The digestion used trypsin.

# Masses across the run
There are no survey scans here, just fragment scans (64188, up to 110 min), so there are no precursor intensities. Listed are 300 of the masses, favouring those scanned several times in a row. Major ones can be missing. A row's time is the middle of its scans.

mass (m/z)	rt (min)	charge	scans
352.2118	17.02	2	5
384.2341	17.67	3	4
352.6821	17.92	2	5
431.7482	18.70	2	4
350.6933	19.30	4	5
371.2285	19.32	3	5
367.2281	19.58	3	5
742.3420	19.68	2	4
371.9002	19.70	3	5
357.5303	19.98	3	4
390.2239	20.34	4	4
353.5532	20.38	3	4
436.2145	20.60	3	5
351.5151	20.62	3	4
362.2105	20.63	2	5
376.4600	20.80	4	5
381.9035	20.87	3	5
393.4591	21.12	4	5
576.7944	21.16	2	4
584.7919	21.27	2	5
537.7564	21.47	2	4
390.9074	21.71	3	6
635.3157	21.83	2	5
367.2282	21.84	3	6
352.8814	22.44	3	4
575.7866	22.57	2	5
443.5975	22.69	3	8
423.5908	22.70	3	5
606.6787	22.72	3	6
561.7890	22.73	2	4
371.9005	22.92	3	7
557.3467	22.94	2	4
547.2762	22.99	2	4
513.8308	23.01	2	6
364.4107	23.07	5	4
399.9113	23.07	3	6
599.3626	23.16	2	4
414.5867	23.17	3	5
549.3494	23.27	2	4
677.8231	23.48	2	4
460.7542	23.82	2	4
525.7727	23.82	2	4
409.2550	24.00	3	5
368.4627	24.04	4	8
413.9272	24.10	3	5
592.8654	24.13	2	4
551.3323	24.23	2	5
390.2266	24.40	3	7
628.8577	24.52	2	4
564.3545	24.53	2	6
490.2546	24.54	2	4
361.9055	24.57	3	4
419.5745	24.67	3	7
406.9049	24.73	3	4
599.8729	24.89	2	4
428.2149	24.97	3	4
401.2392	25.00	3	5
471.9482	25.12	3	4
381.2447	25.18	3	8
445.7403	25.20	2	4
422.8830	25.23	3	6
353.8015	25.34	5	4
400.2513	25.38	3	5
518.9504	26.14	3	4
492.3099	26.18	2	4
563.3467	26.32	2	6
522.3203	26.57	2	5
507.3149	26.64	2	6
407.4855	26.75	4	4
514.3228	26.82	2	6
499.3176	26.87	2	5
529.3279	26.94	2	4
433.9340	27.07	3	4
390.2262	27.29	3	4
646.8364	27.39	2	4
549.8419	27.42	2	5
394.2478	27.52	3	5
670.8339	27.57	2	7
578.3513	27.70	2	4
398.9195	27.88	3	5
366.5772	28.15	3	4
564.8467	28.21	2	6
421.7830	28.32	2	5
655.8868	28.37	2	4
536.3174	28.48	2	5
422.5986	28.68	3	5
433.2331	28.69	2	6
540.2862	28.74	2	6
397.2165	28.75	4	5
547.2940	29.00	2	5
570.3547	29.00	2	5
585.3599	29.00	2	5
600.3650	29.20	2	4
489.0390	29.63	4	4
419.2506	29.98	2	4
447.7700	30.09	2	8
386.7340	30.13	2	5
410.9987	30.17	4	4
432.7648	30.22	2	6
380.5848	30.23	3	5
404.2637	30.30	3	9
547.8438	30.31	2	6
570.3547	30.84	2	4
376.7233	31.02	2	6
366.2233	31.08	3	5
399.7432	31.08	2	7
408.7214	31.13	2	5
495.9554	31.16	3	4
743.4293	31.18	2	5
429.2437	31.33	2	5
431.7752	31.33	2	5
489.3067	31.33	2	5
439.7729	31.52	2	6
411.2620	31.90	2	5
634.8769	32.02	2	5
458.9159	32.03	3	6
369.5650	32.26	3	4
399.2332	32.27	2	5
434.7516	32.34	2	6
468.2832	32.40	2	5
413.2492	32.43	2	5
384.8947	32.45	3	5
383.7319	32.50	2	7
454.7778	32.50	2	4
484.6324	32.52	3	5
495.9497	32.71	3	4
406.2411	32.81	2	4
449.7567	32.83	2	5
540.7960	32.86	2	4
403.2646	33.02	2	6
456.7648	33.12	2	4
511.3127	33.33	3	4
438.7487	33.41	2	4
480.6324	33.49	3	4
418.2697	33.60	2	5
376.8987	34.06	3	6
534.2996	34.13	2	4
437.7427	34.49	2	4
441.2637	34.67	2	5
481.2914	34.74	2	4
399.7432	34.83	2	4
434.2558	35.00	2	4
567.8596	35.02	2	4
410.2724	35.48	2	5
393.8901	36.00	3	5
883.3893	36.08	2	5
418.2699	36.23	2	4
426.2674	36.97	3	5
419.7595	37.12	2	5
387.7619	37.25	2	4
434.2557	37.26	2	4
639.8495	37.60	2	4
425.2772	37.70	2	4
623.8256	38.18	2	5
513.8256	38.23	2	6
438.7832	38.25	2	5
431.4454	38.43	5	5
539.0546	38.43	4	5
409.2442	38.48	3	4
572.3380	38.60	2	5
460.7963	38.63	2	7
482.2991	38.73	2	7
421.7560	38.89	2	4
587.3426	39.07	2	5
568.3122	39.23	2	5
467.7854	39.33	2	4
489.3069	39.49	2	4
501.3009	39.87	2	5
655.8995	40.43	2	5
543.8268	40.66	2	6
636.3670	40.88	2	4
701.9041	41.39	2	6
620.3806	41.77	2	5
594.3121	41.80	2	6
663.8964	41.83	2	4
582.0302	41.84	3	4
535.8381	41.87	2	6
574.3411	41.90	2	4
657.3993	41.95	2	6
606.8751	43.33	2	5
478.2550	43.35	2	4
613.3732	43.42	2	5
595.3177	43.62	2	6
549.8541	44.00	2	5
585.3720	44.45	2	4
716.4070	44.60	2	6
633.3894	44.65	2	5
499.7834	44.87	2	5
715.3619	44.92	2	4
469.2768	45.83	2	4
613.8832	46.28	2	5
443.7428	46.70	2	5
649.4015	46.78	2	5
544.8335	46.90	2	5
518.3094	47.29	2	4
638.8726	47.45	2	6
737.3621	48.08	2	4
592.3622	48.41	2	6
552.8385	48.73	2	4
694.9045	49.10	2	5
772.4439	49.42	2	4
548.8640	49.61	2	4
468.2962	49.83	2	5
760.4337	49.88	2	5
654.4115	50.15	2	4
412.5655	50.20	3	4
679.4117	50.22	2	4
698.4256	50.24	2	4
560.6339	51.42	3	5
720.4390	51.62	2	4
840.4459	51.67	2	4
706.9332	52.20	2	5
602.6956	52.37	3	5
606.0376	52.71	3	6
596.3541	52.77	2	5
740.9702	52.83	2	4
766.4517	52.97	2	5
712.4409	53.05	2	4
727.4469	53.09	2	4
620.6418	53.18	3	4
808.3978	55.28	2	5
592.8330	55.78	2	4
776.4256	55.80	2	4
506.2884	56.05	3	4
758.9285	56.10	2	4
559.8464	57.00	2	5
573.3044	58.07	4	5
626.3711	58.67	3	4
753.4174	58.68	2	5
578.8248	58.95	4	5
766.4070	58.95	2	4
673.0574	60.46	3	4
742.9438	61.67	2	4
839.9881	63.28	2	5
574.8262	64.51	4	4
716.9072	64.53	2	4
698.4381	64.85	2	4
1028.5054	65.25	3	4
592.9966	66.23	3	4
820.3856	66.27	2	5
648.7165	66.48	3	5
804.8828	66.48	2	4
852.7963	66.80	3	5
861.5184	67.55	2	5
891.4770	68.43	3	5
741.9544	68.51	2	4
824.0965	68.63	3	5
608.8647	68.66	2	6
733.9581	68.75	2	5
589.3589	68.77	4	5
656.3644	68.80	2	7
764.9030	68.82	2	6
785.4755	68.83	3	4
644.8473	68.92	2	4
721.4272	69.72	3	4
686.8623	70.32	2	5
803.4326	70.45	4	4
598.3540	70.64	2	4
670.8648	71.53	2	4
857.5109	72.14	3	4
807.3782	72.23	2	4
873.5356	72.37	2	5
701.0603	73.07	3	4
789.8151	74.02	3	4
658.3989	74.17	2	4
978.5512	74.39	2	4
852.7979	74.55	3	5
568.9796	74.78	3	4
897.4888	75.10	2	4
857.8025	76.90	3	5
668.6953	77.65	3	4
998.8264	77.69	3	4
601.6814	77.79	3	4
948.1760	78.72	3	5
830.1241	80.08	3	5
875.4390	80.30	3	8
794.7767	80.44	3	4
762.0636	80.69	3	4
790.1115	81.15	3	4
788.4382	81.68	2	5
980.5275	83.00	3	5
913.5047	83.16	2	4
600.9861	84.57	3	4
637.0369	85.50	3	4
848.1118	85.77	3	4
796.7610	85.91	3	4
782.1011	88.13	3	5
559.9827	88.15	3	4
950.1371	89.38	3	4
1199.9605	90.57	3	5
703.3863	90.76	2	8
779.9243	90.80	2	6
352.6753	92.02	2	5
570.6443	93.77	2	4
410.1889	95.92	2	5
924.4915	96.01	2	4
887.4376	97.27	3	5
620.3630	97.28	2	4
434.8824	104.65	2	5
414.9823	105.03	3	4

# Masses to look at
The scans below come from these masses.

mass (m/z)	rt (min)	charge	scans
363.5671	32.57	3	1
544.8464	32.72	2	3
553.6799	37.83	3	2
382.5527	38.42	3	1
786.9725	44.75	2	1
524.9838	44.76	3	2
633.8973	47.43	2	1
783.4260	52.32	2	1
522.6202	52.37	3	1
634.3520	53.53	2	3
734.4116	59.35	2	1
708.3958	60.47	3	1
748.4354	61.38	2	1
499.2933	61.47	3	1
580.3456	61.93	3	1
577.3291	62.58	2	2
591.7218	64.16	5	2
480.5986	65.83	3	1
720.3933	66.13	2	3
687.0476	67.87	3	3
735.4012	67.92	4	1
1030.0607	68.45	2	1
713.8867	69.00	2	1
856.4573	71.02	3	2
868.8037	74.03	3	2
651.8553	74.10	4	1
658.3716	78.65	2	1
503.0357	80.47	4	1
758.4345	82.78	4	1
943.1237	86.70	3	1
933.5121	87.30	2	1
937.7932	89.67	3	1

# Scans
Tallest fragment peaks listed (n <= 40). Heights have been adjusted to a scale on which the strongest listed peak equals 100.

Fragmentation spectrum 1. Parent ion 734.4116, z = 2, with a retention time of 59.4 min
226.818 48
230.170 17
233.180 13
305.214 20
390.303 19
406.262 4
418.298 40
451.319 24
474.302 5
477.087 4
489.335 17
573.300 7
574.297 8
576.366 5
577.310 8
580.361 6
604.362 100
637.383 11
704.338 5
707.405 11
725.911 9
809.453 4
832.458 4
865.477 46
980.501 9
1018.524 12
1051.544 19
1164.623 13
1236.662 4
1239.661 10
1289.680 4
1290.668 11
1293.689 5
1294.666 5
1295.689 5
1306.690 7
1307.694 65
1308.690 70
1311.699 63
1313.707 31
Peptide: [+304.2071]-TVAMTGEVSLR 90%
Peak assignments:
305.214: cleaved tag
406.262: b1
474.302: y4
576.366: b3
707.405: b4
865.477: b6
1293.689: b10

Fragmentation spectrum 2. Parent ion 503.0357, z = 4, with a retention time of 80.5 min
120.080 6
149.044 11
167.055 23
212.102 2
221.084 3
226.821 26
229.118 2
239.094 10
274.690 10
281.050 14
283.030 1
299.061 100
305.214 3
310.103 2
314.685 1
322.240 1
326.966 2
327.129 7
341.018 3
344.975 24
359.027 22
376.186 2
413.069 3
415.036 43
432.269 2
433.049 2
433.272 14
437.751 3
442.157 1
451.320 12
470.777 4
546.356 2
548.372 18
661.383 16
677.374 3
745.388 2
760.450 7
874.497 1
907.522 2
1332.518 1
Peptide: [+304.2071]-QLDVFLDPNDPK[+304.2071] 99%
Peak assignments:
120.080: F immonium
274.690: y2++
305.214: cleaved tag
327.129: internal-DPN
376.186: internal-FLD
433.272: b1
437.751: y5++
442.157: internal-DPND
451.320: y1
546.356: b2
548.372: y2
661.383: b3
760.450: b4
874.497: y5
907.522: b5

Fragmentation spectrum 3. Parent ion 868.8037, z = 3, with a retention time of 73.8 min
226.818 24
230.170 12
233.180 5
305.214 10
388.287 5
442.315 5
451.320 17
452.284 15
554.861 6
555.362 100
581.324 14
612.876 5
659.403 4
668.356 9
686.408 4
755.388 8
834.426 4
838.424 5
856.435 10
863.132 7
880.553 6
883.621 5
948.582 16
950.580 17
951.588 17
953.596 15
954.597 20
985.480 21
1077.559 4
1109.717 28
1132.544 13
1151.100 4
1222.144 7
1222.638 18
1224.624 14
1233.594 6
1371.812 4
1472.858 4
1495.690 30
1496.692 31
Peptide: [+304.2071]-FESSTEFTFDPEK[+304.2071]K[+304.2071] 99%
Peak assignments:
305.214: cleaved tag
442.315: y2++
451.320: y1
452.284: b1
555.362: y4++
581.324: b2
612.876: y5++
659.403: internal-PEK[+304.2071]
668.356: b3
686.408: y6++
755.388: b4
838.424: b5-H2O
856.435: b5
863.132: p-NH3+++
883.621: y2
985.480: b6
1109.717: y4
1132.544: b7
1233.594: b8
1371.812: y6
1472.858: y7
1495.690: b10
1496.692: b10 isotope

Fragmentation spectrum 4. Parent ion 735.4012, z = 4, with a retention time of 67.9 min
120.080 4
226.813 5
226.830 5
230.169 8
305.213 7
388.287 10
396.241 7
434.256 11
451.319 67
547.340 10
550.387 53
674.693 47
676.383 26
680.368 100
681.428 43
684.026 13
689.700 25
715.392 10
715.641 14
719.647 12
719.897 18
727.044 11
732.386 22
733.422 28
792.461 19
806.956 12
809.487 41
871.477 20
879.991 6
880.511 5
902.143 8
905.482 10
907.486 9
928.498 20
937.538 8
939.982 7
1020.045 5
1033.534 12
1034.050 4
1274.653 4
Peptide: [+304.2071]-EIELENK[+304.2071]FENM[+15.9949]GAQMVK[+304.2071] 99%
Peak assignments:
120.080: F immonium
305.213: cleaved tag
434.256: b1
451.319: y1
547.340: b2
550.387: y2
676.383: b3
681.428: y3
792.461: y4-NH3
809.487: y4
937.538: y6

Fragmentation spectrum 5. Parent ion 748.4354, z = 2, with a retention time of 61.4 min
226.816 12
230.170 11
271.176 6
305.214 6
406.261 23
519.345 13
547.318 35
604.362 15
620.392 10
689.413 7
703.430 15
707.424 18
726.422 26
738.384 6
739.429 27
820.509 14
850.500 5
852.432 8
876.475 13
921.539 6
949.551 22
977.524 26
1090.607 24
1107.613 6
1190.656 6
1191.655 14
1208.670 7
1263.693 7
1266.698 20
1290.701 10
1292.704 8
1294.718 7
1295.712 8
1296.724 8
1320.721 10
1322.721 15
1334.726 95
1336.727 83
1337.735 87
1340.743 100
Peptide: [+304.2071]-TITSLETGTIR 99%
Peak assignments:
271.176: y2-NH3
305.214: cleaved tag
406.261: b1
519.345: b2
547.318: y5
620.392: b3
689.413: b4-H2O
707.424: b4
739.429: p-H2O++
820.509: b5
876.475: y8
949.551: b6
977.524: y9
1090.607: y10
1107.613: b8
1190.656: b9-H2O
1208.670: b9

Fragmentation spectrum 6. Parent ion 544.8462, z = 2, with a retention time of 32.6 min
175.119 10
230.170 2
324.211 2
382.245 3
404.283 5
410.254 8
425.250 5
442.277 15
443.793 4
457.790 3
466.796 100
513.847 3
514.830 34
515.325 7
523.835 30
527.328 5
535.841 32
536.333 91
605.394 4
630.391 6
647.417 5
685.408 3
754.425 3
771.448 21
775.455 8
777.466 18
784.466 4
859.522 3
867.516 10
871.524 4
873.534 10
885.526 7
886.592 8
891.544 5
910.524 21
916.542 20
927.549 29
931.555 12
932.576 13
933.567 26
Peptide: [+304.2071]-VSRPGLR 80%
Peak assignments:
175.119: y1
404.283: b1
425.250: y4-NH3
442.277: y4
457.790: b6++
535.841: p-H2O++
536.333: p-NH3++
630.391: b3-NH3
647.417: b3
685.408: y6
784.466: b5-NH3

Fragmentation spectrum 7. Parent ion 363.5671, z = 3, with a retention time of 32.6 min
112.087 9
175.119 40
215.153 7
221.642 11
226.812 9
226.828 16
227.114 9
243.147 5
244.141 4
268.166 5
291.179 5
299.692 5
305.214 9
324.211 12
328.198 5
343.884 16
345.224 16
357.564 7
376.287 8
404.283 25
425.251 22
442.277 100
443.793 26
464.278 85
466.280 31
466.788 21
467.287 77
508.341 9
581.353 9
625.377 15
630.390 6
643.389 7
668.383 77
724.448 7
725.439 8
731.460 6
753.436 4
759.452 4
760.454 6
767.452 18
Peptide: [+304.2071]-VSRPGLR 98%
Peak assignments:
112.087: R-NH3 immonium
175.119: y1
221.642: y4++
244.141: internal-SR
268.166: internal-PGL
291.179: y5-NH3++
299.692: y5++
305.214: cleaved tag
324.211: b3++
328.198: y3-NH3
345.224: y3
357.564: p-H2O+++
376.287: a1
404.283: b1
425.251: y4-NH3
442.277: y4
581.353: y5-NH3
630.390: b3-NH3
668.383: y6-NH3

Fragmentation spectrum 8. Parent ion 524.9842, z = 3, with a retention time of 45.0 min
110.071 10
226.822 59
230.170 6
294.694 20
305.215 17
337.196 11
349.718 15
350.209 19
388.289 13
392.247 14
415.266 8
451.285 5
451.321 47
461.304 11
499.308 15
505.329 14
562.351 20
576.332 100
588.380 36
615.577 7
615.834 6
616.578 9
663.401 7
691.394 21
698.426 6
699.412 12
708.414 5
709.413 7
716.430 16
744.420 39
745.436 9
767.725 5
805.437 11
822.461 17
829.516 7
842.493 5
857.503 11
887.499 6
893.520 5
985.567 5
Peptide: [+304.2071]-GVDPALQHK[+304.2071] 99%
Peak assignments:
110.071: H immonium
294.694: y2++
305.215: cleaved tag
350.209: y3-NH3++
415.266: y4++
451.321: y1
461.304: b2
499.308: y6++
576.332: b3
588.380: y2
698.426: y3-H2O
699.412: y3-NH3
716.430: y3
744.420: b5
829.516: y4
857.503: b6
985.567: b7

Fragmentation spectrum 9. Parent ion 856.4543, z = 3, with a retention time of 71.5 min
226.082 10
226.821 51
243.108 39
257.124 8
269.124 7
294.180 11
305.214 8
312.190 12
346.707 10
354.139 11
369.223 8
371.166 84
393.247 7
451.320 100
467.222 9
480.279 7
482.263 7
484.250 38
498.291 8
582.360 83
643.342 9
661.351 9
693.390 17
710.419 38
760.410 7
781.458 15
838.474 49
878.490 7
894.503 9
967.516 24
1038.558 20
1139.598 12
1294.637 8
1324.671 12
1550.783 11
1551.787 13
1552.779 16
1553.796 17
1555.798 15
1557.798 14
Peptide: NQQLPLTVSYVGQTAEGAQMK[+304.2071] 99%
Peak assignments:
226.082: b2-NH3
243.108: b2
257.124: internal-QQ
294.180: internal-PLT-H2O
305.214: cleaved tag
312.190: internal-PLT
354.139: b3-NH3
371.166: b3
451.320: y1
467.222: b4-NH3
484.250: b4
498.291: internal-PLTVS
582.360: y2
661.351: internal-PLTVSY
693.390: y3-NH3
710.419: y3
781.458: y4
838.474: y5
894.503: b8
967.516: y6
1038.558: y7
1139.598: y8
1324.671: y10

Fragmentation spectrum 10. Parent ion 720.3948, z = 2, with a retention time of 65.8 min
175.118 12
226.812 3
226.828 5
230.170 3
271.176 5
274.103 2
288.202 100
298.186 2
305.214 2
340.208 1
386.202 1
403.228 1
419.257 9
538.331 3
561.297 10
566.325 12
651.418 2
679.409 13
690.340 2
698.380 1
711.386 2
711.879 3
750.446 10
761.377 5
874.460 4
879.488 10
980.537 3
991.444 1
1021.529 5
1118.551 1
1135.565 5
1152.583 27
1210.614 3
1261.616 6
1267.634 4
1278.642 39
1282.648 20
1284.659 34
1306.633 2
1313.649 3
Peptide: [+304.2071]-NFLAETGDIR 99%
Peak assignments:
175.118: y1
271.176: y2-NH3
274.103: internal-TGD
288.202: y2
305.214: cleaved tag
386.202: y3-NH3
403.228: y3
419.257: b1
538.331: a2
561.297: y5
566.325: b2
651.418: a3
679.409: b3
690.340: y6
711.386: p-H2O++
711.879: p-NH3++
750.446: b4
761.377: y7
874.460: y8
879.488: b5
980.537: b6
1021.529: y9
1135.565: b8-NH3
1152.583: b8

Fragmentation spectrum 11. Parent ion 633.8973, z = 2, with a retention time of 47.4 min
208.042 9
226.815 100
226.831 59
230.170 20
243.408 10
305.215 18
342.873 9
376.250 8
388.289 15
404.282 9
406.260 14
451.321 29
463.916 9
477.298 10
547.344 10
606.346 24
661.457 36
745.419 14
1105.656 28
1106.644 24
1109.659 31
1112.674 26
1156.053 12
Peptide: unidentified

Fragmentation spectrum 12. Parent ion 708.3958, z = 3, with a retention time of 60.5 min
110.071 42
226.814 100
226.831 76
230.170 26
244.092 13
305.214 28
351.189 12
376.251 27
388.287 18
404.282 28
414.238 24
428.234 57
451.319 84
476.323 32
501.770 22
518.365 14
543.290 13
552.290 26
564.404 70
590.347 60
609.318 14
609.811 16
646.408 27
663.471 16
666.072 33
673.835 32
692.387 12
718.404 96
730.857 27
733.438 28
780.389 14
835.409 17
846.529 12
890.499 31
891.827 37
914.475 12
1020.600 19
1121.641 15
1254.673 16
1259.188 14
Peptide: [+304.2071]-GIDQHFTNENVLK[+304.2071] 99%
Peak assignments:
110.071: H immonium
244.092: internal-DQ
305.214: cleaved tag
428.234: b5++
451.319: y1
501.770: b6++
543.290: b7-H2O++
552.290: b7++
564.404: y2
590.347: b3
609.318: b8++
663.471: y3
673.835: b9++
718.404: b4
730.857: b10++
780.389: b11++
1020.600: y6
1121.641: y7

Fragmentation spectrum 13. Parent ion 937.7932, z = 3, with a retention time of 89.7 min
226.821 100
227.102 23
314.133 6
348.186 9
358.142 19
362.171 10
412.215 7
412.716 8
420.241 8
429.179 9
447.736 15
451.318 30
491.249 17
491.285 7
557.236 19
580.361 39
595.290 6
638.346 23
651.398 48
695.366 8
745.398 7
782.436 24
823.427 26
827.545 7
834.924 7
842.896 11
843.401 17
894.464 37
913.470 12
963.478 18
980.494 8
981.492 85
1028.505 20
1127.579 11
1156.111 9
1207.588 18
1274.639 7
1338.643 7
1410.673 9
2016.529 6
Peptide: [+304.2071]-DAFGQASPEMAQFVDMMAEK[+304.2071] 99%
Peak assignments:
227.102: internal-PE
314.133: internal-SPE
358.142: internal-PEM
362.171: internal-FVD
420.241: b1
429.179: internal-PEMA
451.318: y1
557.236: internal-PEMAQ
580.361: y2
638.346: b3
651.398: y3
695.366: b4
782.436: y4
823.427: b5
894.464: b6
913.470: y5
963.478: b7-H2O
981.492: b7
1028.505: y6
1127.579: y7
1207.588: b9
1274.639: y8
1338.643: b10

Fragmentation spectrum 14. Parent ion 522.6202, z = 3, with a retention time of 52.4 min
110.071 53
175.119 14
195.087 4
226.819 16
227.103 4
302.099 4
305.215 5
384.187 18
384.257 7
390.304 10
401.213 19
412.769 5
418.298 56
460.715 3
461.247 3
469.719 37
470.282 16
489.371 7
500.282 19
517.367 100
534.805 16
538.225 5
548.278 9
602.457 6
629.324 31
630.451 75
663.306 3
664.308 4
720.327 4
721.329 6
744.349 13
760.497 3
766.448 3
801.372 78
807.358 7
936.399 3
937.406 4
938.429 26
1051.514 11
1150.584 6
Peptide: [+304.2071]-LVIESGDSAQSR 99%
Peak assignments:
175.119: y1
305.215: cleaved tag
390.304: a1
418.298: b1
461.247: y4
489.371: a2
517.367: b2
548.278: y5
602.457: a3
630.451: b3
663.306: y6
720.327: y7
807.358: y8
936.399: y9

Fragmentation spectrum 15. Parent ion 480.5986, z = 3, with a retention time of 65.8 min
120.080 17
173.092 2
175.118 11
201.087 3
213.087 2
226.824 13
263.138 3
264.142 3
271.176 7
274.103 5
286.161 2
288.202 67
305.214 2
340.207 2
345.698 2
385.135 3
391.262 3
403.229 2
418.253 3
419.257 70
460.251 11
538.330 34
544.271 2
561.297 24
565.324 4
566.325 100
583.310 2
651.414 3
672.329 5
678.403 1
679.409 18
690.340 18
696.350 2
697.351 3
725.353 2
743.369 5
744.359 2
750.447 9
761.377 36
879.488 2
The same neutral mass as scan 10, in a different charge state and at about the same time. The peaks in common include that scan's b4, b5, y1, y2, y3, y5, y6 and y7.
Peptide: [+304.2071]-NFLAETGDIR 99%
Peak assignments:
120.080: F immonium
173.092: internal-AE-CO
175.118: y1
201.087: internal-AE
271.176: y2-NH3
274.103: internal-TGD
288.202: y2
305.214: cleaved tag
391.262: a1
403.229: y3
419.257: b1
460.251: y4
538.330: a2
544.271: y5-NH3
561.297: y5
566.325: b2
651.414: a3
672.329: y6-H2O
679.409: b3
690.340: y6
743.369: y7-H2O
750.447: b4
761.377: y7
879.488: b5

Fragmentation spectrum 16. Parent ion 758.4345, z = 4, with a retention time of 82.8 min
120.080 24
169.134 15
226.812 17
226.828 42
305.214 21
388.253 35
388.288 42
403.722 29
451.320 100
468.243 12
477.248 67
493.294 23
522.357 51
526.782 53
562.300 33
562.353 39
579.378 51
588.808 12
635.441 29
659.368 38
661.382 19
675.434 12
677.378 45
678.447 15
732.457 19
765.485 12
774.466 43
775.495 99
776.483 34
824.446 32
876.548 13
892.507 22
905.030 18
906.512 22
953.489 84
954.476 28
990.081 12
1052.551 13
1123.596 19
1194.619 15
Peptide: [+304.2071]-TSPSFEVAVEK[+304.2071]IEETPVQK[+304.2071] 99%
Peak assignments:
120.080: F immonium
305.214: cleaved tag
388.253: y4++
451.320: y1
493.294: b2
562.353: a3
579.378: y2
659.368: b4-H2O
675.434: internal-EK[+304.2071]I
677.378: b4
678.447: y3
732.457: internal-AVEK[+304.2071]
775.495: y4
824.446: b5
876.548: y5
892.507: b11++
905.030: y10++
953.489: b6
990.081: y12++
1052.551: b7
1123.596: b8

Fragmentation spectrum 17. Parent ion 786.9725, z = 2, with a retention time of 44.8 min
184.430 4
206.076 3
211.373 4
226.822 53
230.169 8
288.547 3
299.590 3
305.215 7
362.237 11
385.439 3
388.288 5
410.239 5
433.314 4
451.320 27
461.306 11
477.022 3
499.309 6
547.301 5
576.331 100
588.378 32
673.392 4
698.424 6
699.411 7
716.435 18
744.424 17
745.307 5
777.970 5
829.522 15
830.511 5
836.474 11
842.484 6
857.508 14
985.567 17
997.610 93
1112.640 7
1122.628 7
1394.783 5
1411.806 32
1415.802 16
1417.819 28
Same neutral mass as scan 8, at another charge and at about the same time. The peaks in common include scan 8's b5, b6, b7, y1, y2, y3, y4 and y6++.
Peptide: [+304.2071]-GVDPALQHK[+304.2071] 99%
Peak assignments:
305.215: cleaved tag
362.237: b1
410.239: internal-PALQ
433.314: a2
451.320: y1
461.306: b2
499.309: y6++
547.301: internal-PALQH
576.331: b3
588.378: y2
673.392: b4
698.424: y3-H2O
699.411: y3-NH3
716.435: y3
744.424: b5
777.970: p-H2O++
829.522: y4
857.508: b6
985.567: b7
997.610: y6
1112.640: y7
1122.628: b8

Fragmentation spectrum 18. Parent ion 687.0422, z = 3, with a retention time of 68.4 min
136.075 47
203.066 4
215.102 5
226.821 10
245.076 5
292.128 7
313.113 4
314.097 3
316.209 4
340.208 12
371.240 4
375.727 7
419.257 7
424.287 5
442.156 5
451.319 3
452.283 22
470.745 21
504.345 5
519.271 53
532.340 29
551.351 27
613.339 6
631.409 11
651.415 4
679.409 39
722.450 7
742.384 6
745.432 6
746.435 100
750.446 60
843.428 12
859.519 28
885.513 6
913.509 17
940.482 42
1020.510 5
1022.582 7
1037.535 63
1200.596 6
Peptide: [+304.2071]-GGIVDIYPPTENQPVR 99%
Peak assignments:
136.075: Y immonium
215.102: internal-VD
371.240: y3
419.257: b2
470.745: y8++
504.345: a3
519.271: y9++
532.340: b3
613.339: y5
631.409: b4
742.384: y6
746.435: b5
843.428: y7
859.519: b6
940.482: y8
1020.510: y9-NH3
1022.582: b7
1037.535: y9
1200.596: y10

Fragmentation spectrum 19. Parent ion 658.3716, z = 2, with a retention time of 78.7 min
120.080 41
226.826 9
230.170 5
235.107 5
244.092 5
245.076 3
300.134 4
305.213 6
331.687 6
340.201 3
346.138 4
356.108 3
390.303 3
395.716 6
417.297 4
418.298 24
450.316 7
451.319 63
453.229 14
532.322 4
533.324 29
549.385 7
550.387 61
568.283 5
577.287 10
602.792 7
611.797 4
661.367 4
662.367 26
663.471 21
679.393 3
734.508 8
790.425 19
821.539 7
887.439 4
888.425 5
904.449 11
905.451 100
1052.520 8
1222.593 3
Peptide: none found
Part of the spectrum fits: [+304.2071]-IDEQDFTSALVK[+304.2071] (3+, m/z 658.71): y1 451.319, b2 533.324, y2 550.387, b3 662.367, y3 663.471, y4 734.508, b4 790.425, y5 821.539, b5 905.451, b6 1052.520

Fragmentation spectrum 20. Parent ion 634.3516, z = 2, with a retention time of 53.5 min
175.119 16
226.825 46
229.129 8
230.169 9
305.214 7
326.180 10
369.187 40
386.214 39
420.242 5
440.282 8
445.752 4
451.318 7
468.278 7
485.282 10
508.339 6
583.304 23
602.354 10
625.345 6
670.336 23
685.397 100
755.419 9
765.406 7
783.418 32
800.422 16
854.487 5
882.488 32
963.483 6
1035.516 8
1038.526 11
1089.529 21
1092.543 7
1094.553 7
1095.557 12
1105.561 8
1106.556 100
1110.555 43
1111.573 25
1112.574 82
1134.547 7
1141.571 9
Peptide: [+304.2071]-YDSIVPGGR 99%
Peak assignments:
175.119: y1
305.214: cleaved tag
369.187: y4-NH3
386.214: y4
440.282: a1
468.278: b1
485.282: y5
583.304: b2
625.345: p-H2O++
670.336: b3
685.397: y7
765.406: b4-H2O
783.418: b4
800.422: y8
854.487: a5
882.488: b5

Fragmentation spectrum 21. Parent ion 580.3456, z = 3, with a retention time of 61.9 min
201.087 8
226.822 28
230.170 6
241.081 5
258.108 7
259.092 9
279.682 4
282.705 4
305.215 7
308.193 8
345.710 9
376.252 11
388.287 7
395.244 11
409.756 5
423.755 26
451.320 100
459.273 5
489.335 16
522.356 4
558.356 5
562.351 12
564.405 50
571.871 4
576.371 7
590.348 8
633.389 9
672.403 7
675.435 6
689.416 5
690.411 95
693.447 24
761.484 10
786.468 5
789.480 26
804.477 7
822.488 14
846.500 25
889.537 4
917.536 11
Peptide: [+304.2071]-ALSGGVGAEELK[+304.2071] 99%
Peak assignments:
201.087: internal-AE
241.081: internal-EE-H2O
258.108: internal-GAE
259.092: internal-EE
282.705: y2++
305.215: cleaved tag
376.252: b1
451.320: y1
489.335: b2
558.356: b3-H2O
564.405: y2
576.371: b3
633.389: b4
672.403: b5-H2O
675.435: y3-H2O
690.411: b5
693.447: y3
761.484: a6
789.480: b6
804.477: y4-H2O
822.488: y4
846.500: b7
889.537: a8
917.536: b8

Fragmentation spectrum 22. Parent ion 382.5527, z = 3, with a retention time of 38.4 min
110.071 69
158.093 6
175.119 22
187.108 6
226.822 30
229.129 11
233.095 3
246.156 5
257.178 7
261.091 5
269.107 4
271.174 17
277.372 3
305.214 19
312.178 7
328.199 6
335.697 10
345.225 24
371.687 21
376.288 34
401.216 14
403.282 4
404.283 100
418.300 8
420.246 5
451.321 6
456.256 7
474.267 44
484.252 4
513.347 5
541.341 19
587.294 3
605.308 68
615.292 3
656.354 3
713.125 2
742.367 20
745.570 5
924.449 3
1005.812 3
Peptide: [+304.2071]-VHMEVAR 99%
Peak assignments:
110.071: H immonium
158.093: y1-NH3
175.119: y1
229.129: y2-NH3
233.095: internal-ME-CO
246.156: y2
261.091: internal-ME
269.107: internal-HM
271.174: b2++
305.214: cleaved tag
328.199: y3-NH3
345.225: y3
371.687: y6++
376.288: a1
401.216: b4++
404.283: b1
456.256: y4-H2O
474.267: y4
513.347: a2
541.341: b2
587.294: y5-H2O
605.308: y5
742.367: y6

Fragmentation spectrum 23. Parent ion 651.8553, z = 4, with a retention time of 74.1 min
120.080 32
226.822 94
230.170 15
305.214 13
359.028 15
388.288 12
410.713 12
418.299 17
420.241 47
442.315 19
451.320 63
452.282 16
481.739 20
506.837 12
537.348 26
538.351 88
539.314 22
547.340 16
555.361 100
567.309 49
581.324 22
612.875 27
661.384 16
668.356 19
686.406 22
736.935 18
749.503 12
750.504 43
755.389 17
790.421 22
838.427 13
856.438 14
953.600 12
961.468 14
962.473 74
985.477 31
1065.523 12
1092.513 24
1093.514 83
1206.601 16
Same neutral mass as scan 3, at another charge and at about the same time. Shared peaks include that scan's b4, b5, b6, y1, y2++, y4++, y5++ and y6++.
Peptide: [+304.2071]-FESSTEFTFDPEK[+304.2071]K[+304.2071] 99%
Peak assignments:
120.080: F immonium
305.214: cleaved tag
442.315: y2++
451.320: y1
452.282: b1
506.837: y3++
555.361: y4++
581.324: b2
612.875: y5++
668.356: b3
686.406: y6++
736.935: y7++
755.389: b4
838.427: b5-H2O
856.438: b5
985.477: b6

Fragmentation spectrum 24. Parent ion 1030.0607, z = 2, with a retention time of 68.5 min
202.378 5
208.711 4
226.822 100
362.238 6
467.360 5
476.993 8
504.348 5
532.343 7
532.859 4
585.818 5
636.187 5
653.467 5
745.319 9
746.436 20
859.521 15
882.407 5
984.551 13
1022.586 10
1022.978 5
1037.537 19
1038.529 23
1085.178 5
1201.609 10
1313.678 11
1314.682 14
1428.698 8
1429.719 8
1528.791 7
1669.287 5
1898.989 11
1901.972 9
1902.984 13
Same neutral mass as scan 18, at another charge and at about the same time. The peaks in common include that scan's b3, b5, b6, b7 and y9.
Peptide: [+304.2071]-GGIVDIYPPTENQPVR 90%
Peak assignments:
362.238: b1
504.348: a3
532.343: b3
746.436: b5
859.521: b6
1022.586: b7
1037.537: y9
1313.678: y11
1314.682: y11 isotope
1428.698: y12

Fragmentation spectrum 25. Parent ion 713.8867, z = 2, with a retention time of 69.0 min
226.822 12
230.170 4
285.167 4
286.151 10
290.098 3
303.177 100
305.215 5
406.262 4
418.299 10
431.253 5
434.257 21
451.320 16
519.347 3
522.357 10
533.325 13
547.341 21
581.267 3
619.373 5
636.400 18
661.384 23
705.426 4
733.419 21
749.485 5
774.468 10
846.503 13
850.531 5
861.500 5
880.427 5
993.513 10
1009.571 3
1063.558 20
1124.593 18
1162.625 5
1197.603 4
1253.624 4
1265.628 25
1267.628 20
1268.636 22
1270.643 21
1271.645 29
Peptide: [+304.2071]-EIWIYDQR 99%
Peak assignments:
285.167: y2-H2O
286.151: y2-NH3
303.177: y2
305.215: cleaved tag
406.262: a1
434.257: b1
519.347: a2
547.341: b2
581.267: y4
705.426: a3
733.419: b3
846.503: b4
880.427: y6
993.513: y7
1009.571: b5
1124.593: b6
Probable second peptide in the scan: [+304.2071]-IDQLSSDVQTLNAK[+304.2071] (3+, m/z 714.07): y1 451.320, y2 522.357, b2 533.325, y3 636.400, b3 661.384, y4 749.485, b4 774.468, y5 850.531, b5 861.500, b7 1063.558, b8 1162.625

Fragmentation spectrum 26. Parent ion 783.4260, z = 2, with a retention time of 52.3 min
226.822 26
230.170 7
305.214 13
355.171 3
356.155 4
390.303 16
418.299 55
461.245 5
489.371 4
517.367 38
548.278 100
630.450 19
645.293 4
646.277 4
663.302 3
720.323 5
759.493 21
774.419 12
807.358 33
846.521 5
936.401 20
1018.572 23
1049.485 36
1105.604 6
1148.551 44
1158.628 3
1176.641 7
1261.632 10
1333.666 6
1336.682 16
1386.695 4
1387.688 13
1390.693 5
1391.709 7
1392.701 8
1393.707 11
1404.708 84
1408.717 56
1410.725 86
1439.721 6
Same neutral mass as scan 14, at another charge and at about the same time. Recurring here: scan 14's b2, b3, y4, y5, y6, y7, y8 and y9.
Peptide: [+304.2071]-LVIESGDSAQSR 99%
Peak assignments:
305.214: cleaved tag
390.303: a1
418.299: b1
461.245: y4
489.371: a2
517.367: b2
548.278: y5
630.450: b3
645.293: y6-H2O
646.277: y6-NH3
663.302: y6
720.323: y7
759.493: b4
774.419: p-H2O++
807.358: y8
846.521: b5
936.401: y9
1018.572: b7
1049.485: y10
1105.604: b8
1148.551: y11
1158.628: b9-H2O
1176.641: b9

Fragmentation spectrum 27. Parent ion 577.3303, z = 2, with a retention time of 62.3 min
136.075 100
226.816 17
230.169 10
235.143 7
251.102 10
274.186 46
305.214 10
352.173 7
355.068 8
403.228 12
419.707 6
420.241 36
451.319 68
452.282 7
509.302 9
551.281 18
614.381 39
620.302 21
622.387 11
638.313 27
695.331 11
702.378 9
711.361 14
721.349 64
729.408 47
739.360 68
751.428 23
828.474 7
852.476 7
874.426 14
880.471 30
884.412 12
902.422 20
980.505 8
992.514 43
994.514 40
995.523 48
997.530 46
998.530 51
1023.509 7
Peptide: [+304.2071]-FGLEEVR 90%
Peak assignments:
274.186: y2
305.214: cleaved tag
403.228: y3
452.282: b1
509.302: b2
622.387: b3
702.378: y6
751.428: b4
852.476: a5
880.471: b5

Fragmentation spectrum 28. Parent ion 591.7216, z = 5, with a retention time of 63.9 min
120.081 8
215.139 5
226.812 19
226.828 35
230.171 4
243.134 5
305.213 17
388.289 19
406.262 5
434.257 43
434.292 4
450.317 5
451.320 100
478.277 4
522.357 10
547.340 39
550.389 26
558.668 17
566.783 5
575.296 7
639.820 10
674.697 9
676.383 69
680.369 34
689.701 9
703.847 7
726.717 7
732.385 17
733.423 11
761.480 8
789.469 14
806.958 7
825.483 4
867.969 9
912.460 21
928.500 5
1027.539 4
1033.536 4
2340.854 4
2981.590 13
Against scan 4, this peptide measures about 16.00 Da heavier. Shared peaks include that scan's b1, b2, b3, y1 and y2. Moved by the same mass: scan 4's y4 to 825.483.
Peptide: [+304.2071]-EIELENK[+304.2071]FENM[+15.9949]GAQM[+15.9949]VK[+304.2071] 90%
Peak assignments:
120.081: F immonium
215.139: internal-IE-CO
243.134: internal-IE
305.213: cleaved tag
406.262: a1
434.257: b1
434.292: y1-NH3
451.320: y1
547.340: b2
550.389: y2
676.383: b3
761.480: y4-CH4SO
789.469: b4
825.483: y4

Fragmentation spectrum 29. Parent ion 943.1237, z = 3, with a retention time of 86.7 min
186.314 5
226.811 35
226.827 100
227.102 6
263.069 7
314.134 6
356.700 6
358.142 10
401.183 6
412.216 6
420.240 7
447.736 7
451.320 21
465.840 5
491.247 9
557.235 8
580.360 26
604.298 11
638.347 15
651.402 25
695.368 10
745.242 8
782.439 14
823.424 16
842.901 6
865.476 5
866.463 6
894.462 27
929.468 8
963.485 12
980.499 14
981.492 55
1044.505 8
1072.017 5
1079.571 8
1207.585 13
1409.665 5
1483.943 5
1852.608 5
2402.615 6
Compared with scan 13, the neutral mass is about 15.99 Da heavier. The peaks in common include scan 13's b5, b6, b7, b9, y1, y2, y3 and y4. Moved by the same mass: that scan's y5 to 929.468, y6 to 1044.505.
Peptide: [+304.2071]-DAFGQASPEMAQFVDM[+15.9949]MAEK[+304.2071] 95%
Peak assignments:
227.102: internal-PE
263.069: internal-DM[+15.9949]
314.134: internal-SPE
358.142: internal-PEM
420.240: b1
451.320: y1
557.235: internal-PEMAQ
580.360: y2
638.347: b3
651.402: y3
695.368: b4
782.439: y4
823.424: b5
865.476: y5-CH4SO
866.463: a6
894.462: b6
929.468: y5
963.485: b7-H2O
980.499: y6-CH4SO
981.492: b7
1044.505: y6
1079.571: y7-CH4SO
1207.585: b9
1409.665: b11

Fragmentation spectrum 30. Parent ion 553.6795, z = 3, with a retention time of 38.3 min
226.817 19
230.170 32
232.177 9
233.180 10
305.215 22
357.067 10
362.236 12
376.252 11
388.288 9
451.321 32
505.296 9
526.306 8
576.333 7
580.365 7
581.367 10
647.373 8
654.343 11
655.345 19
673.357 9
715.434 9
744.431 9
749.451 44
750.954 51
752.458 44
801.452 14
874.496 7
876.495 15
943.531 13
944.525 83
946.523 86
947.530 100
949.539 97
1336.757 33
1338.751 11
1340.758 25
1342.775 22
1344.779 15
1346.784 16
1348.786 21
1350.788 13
Peptide: [+304.2071]-AEAAEK[+304.2071]K[+304.2071] 90%
Peak assignments:
305.215: cleaved tag
376.252: b1
451.321: y1
505.296: b2
576.333: b3
647.373: b4

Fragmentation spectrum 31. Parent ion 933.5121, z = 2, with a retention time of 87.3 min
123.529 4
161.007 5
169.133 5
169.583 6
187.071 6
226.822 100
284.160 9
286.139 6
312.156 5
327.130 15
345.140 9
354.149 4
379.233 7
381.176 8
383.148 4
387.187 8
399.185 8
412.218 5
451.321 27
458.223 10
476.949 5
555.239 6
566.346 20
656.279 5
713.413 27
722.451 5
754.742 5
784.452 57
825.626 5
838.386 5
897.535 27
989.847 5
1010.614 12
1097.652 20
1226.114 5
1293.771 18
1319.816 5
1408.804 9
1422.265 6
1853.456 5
Peptide: DATGIDPVSLIAFDK[+304.2071] 99%
Peak assignments:
187.071: b2
284.160: internal-PVS
286.139: internal-GID
312.156: internal-DPV
327.130: b4-H2O
345.140: b4
387.187: internal-TGID
399.185: internal-DPVS
451.321: y1
458.223: b5
555.239: b6-H2O
566.346: y2
713.413: y3
784.452: y4
838.386: b9-H2O
897.535: y5
1010.614: y6
1097.652: y7
1293.771: y9
1408.804: y10

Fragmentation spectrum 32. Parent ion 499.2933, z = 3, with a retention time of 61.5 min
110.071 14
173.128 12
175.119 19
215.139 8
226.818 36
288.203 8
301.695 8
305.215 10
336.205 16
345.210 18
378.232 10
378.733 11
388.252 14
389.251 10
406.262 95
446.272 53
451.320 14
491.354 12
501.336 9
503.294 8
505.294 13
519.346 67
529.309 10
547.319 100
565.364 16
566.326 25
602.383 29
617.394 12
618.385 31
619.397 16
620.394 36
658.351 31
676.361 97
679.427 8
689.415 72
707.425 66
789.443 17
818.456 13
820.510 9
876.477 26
Same neutral mass as scan 5, in a different charge state and at about the same time. The peaks in common include scan 5's b1, b2, b3, b4, b5, y5 and y8.
Peptide: [+304.2071]-TITSLETGTIR 99%
Peak assignments:
175.119: y1
215.139: internal-IT
288.203: y2
305.215: cleaved tag
389.251: y3
406.262: b1
446.272: y4
491.354: a2
501.336: b2-H2O
519.346: b2
529.309: y5-H2O
547.319: y5
602.383: b3-H2O
620.394: b3
658.351: y6-H2O
676.361: y6
679.427: a4
689.415: b4-H2O
707.425: b4
789.443: y7
820.510: b5
876.477: y8

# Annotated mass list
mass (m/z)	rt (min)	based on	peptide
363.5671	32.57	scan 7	[+304.2071]-VSRPGLR
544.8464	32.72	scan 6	[+304.2071]-VSRPGLR (uncertain)
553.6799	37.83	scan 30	[+304.2071]-AEAAEK[+304.2071]K[+304.2071]
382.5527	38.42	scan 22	[+304.2071]-VHMEVAR
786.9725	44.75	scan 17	[+304.2071]-GVDPALQHK[+304.2071]
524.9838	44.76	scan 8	[+304.2071]-GVDPALQHK[+304.2071]
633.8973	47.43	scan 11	no label
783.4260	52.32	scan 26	[+304.2071]-LVIESGDSAQSR
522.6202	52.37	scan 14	[+304.2071]-LVIESGDSAQSR
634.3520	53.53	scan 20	[+304.2071]-YDSIVPGGR
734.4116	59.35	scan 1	[+304.2071]-TVAMTGEVSLR
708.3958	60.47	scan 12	[+304.2071]-GIDQHFTNENVLK[+304.2071]
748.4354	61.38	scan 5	[+304.2071]-TITSLETGTIR
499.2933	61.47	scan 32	[+304.2071]-TITSLETGTIR
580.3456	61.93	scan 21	[+304.2071]-ALSGGVGAEELK[+304.2071]
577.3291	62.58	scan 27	[+304.2071]-FGLEEVR
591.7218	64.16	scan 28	[+304.2071]-EIELENK[+304.2071]FENM[+15.9949]GAQM[+15.9949]VK[+304.2071]
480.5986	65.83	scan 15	[+304.2071]-NFLAETGDIR
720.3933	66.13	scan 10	[+304.2071]-NFLAETGDIR
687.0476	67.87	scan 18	[+304.2071]-GGIVDIYPPTENQPVR
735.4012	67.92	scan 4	[+304.2071]-EIELENK[+304.2071]FENM[+15.9949]GAQMVK[+304.2071]
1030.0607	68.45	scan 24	[+304.2071]-GGIVDIYPPTENQPVR
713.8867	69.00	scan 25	[+304.2071]-EIWIYDQR
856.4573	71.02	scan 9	NQQLPLTVSYVGQTAEGAQMK[+304.2071]
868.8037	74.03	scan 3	[+304.2071]-FESSTEFTFDPEK[+304.2071]K[+304.2071]
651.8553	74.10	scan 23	[+304.2071]-FESSTEFTFDPEK[+304.2071]K[+304.2071]
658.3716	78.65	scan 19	no label
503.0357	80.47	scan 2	[+304.2071]-QLDVFLDPNDPK[+304.2071]
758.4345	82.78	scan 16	[+304.2071]-TSPSFEVAVEK[+304.2071]IEETPVQK[+304.2071]
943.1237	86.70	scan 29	[+304.2071]-DAFGQASPEMAQFVDM[+15.9949]MAEK[+304.2071]
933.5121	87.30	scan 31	DATGIDPVSLIAFDK[+304.2071]
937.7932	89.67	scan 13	[+304.2071]-DAFGQASPEMAQFVDMMAEK[+304.2071]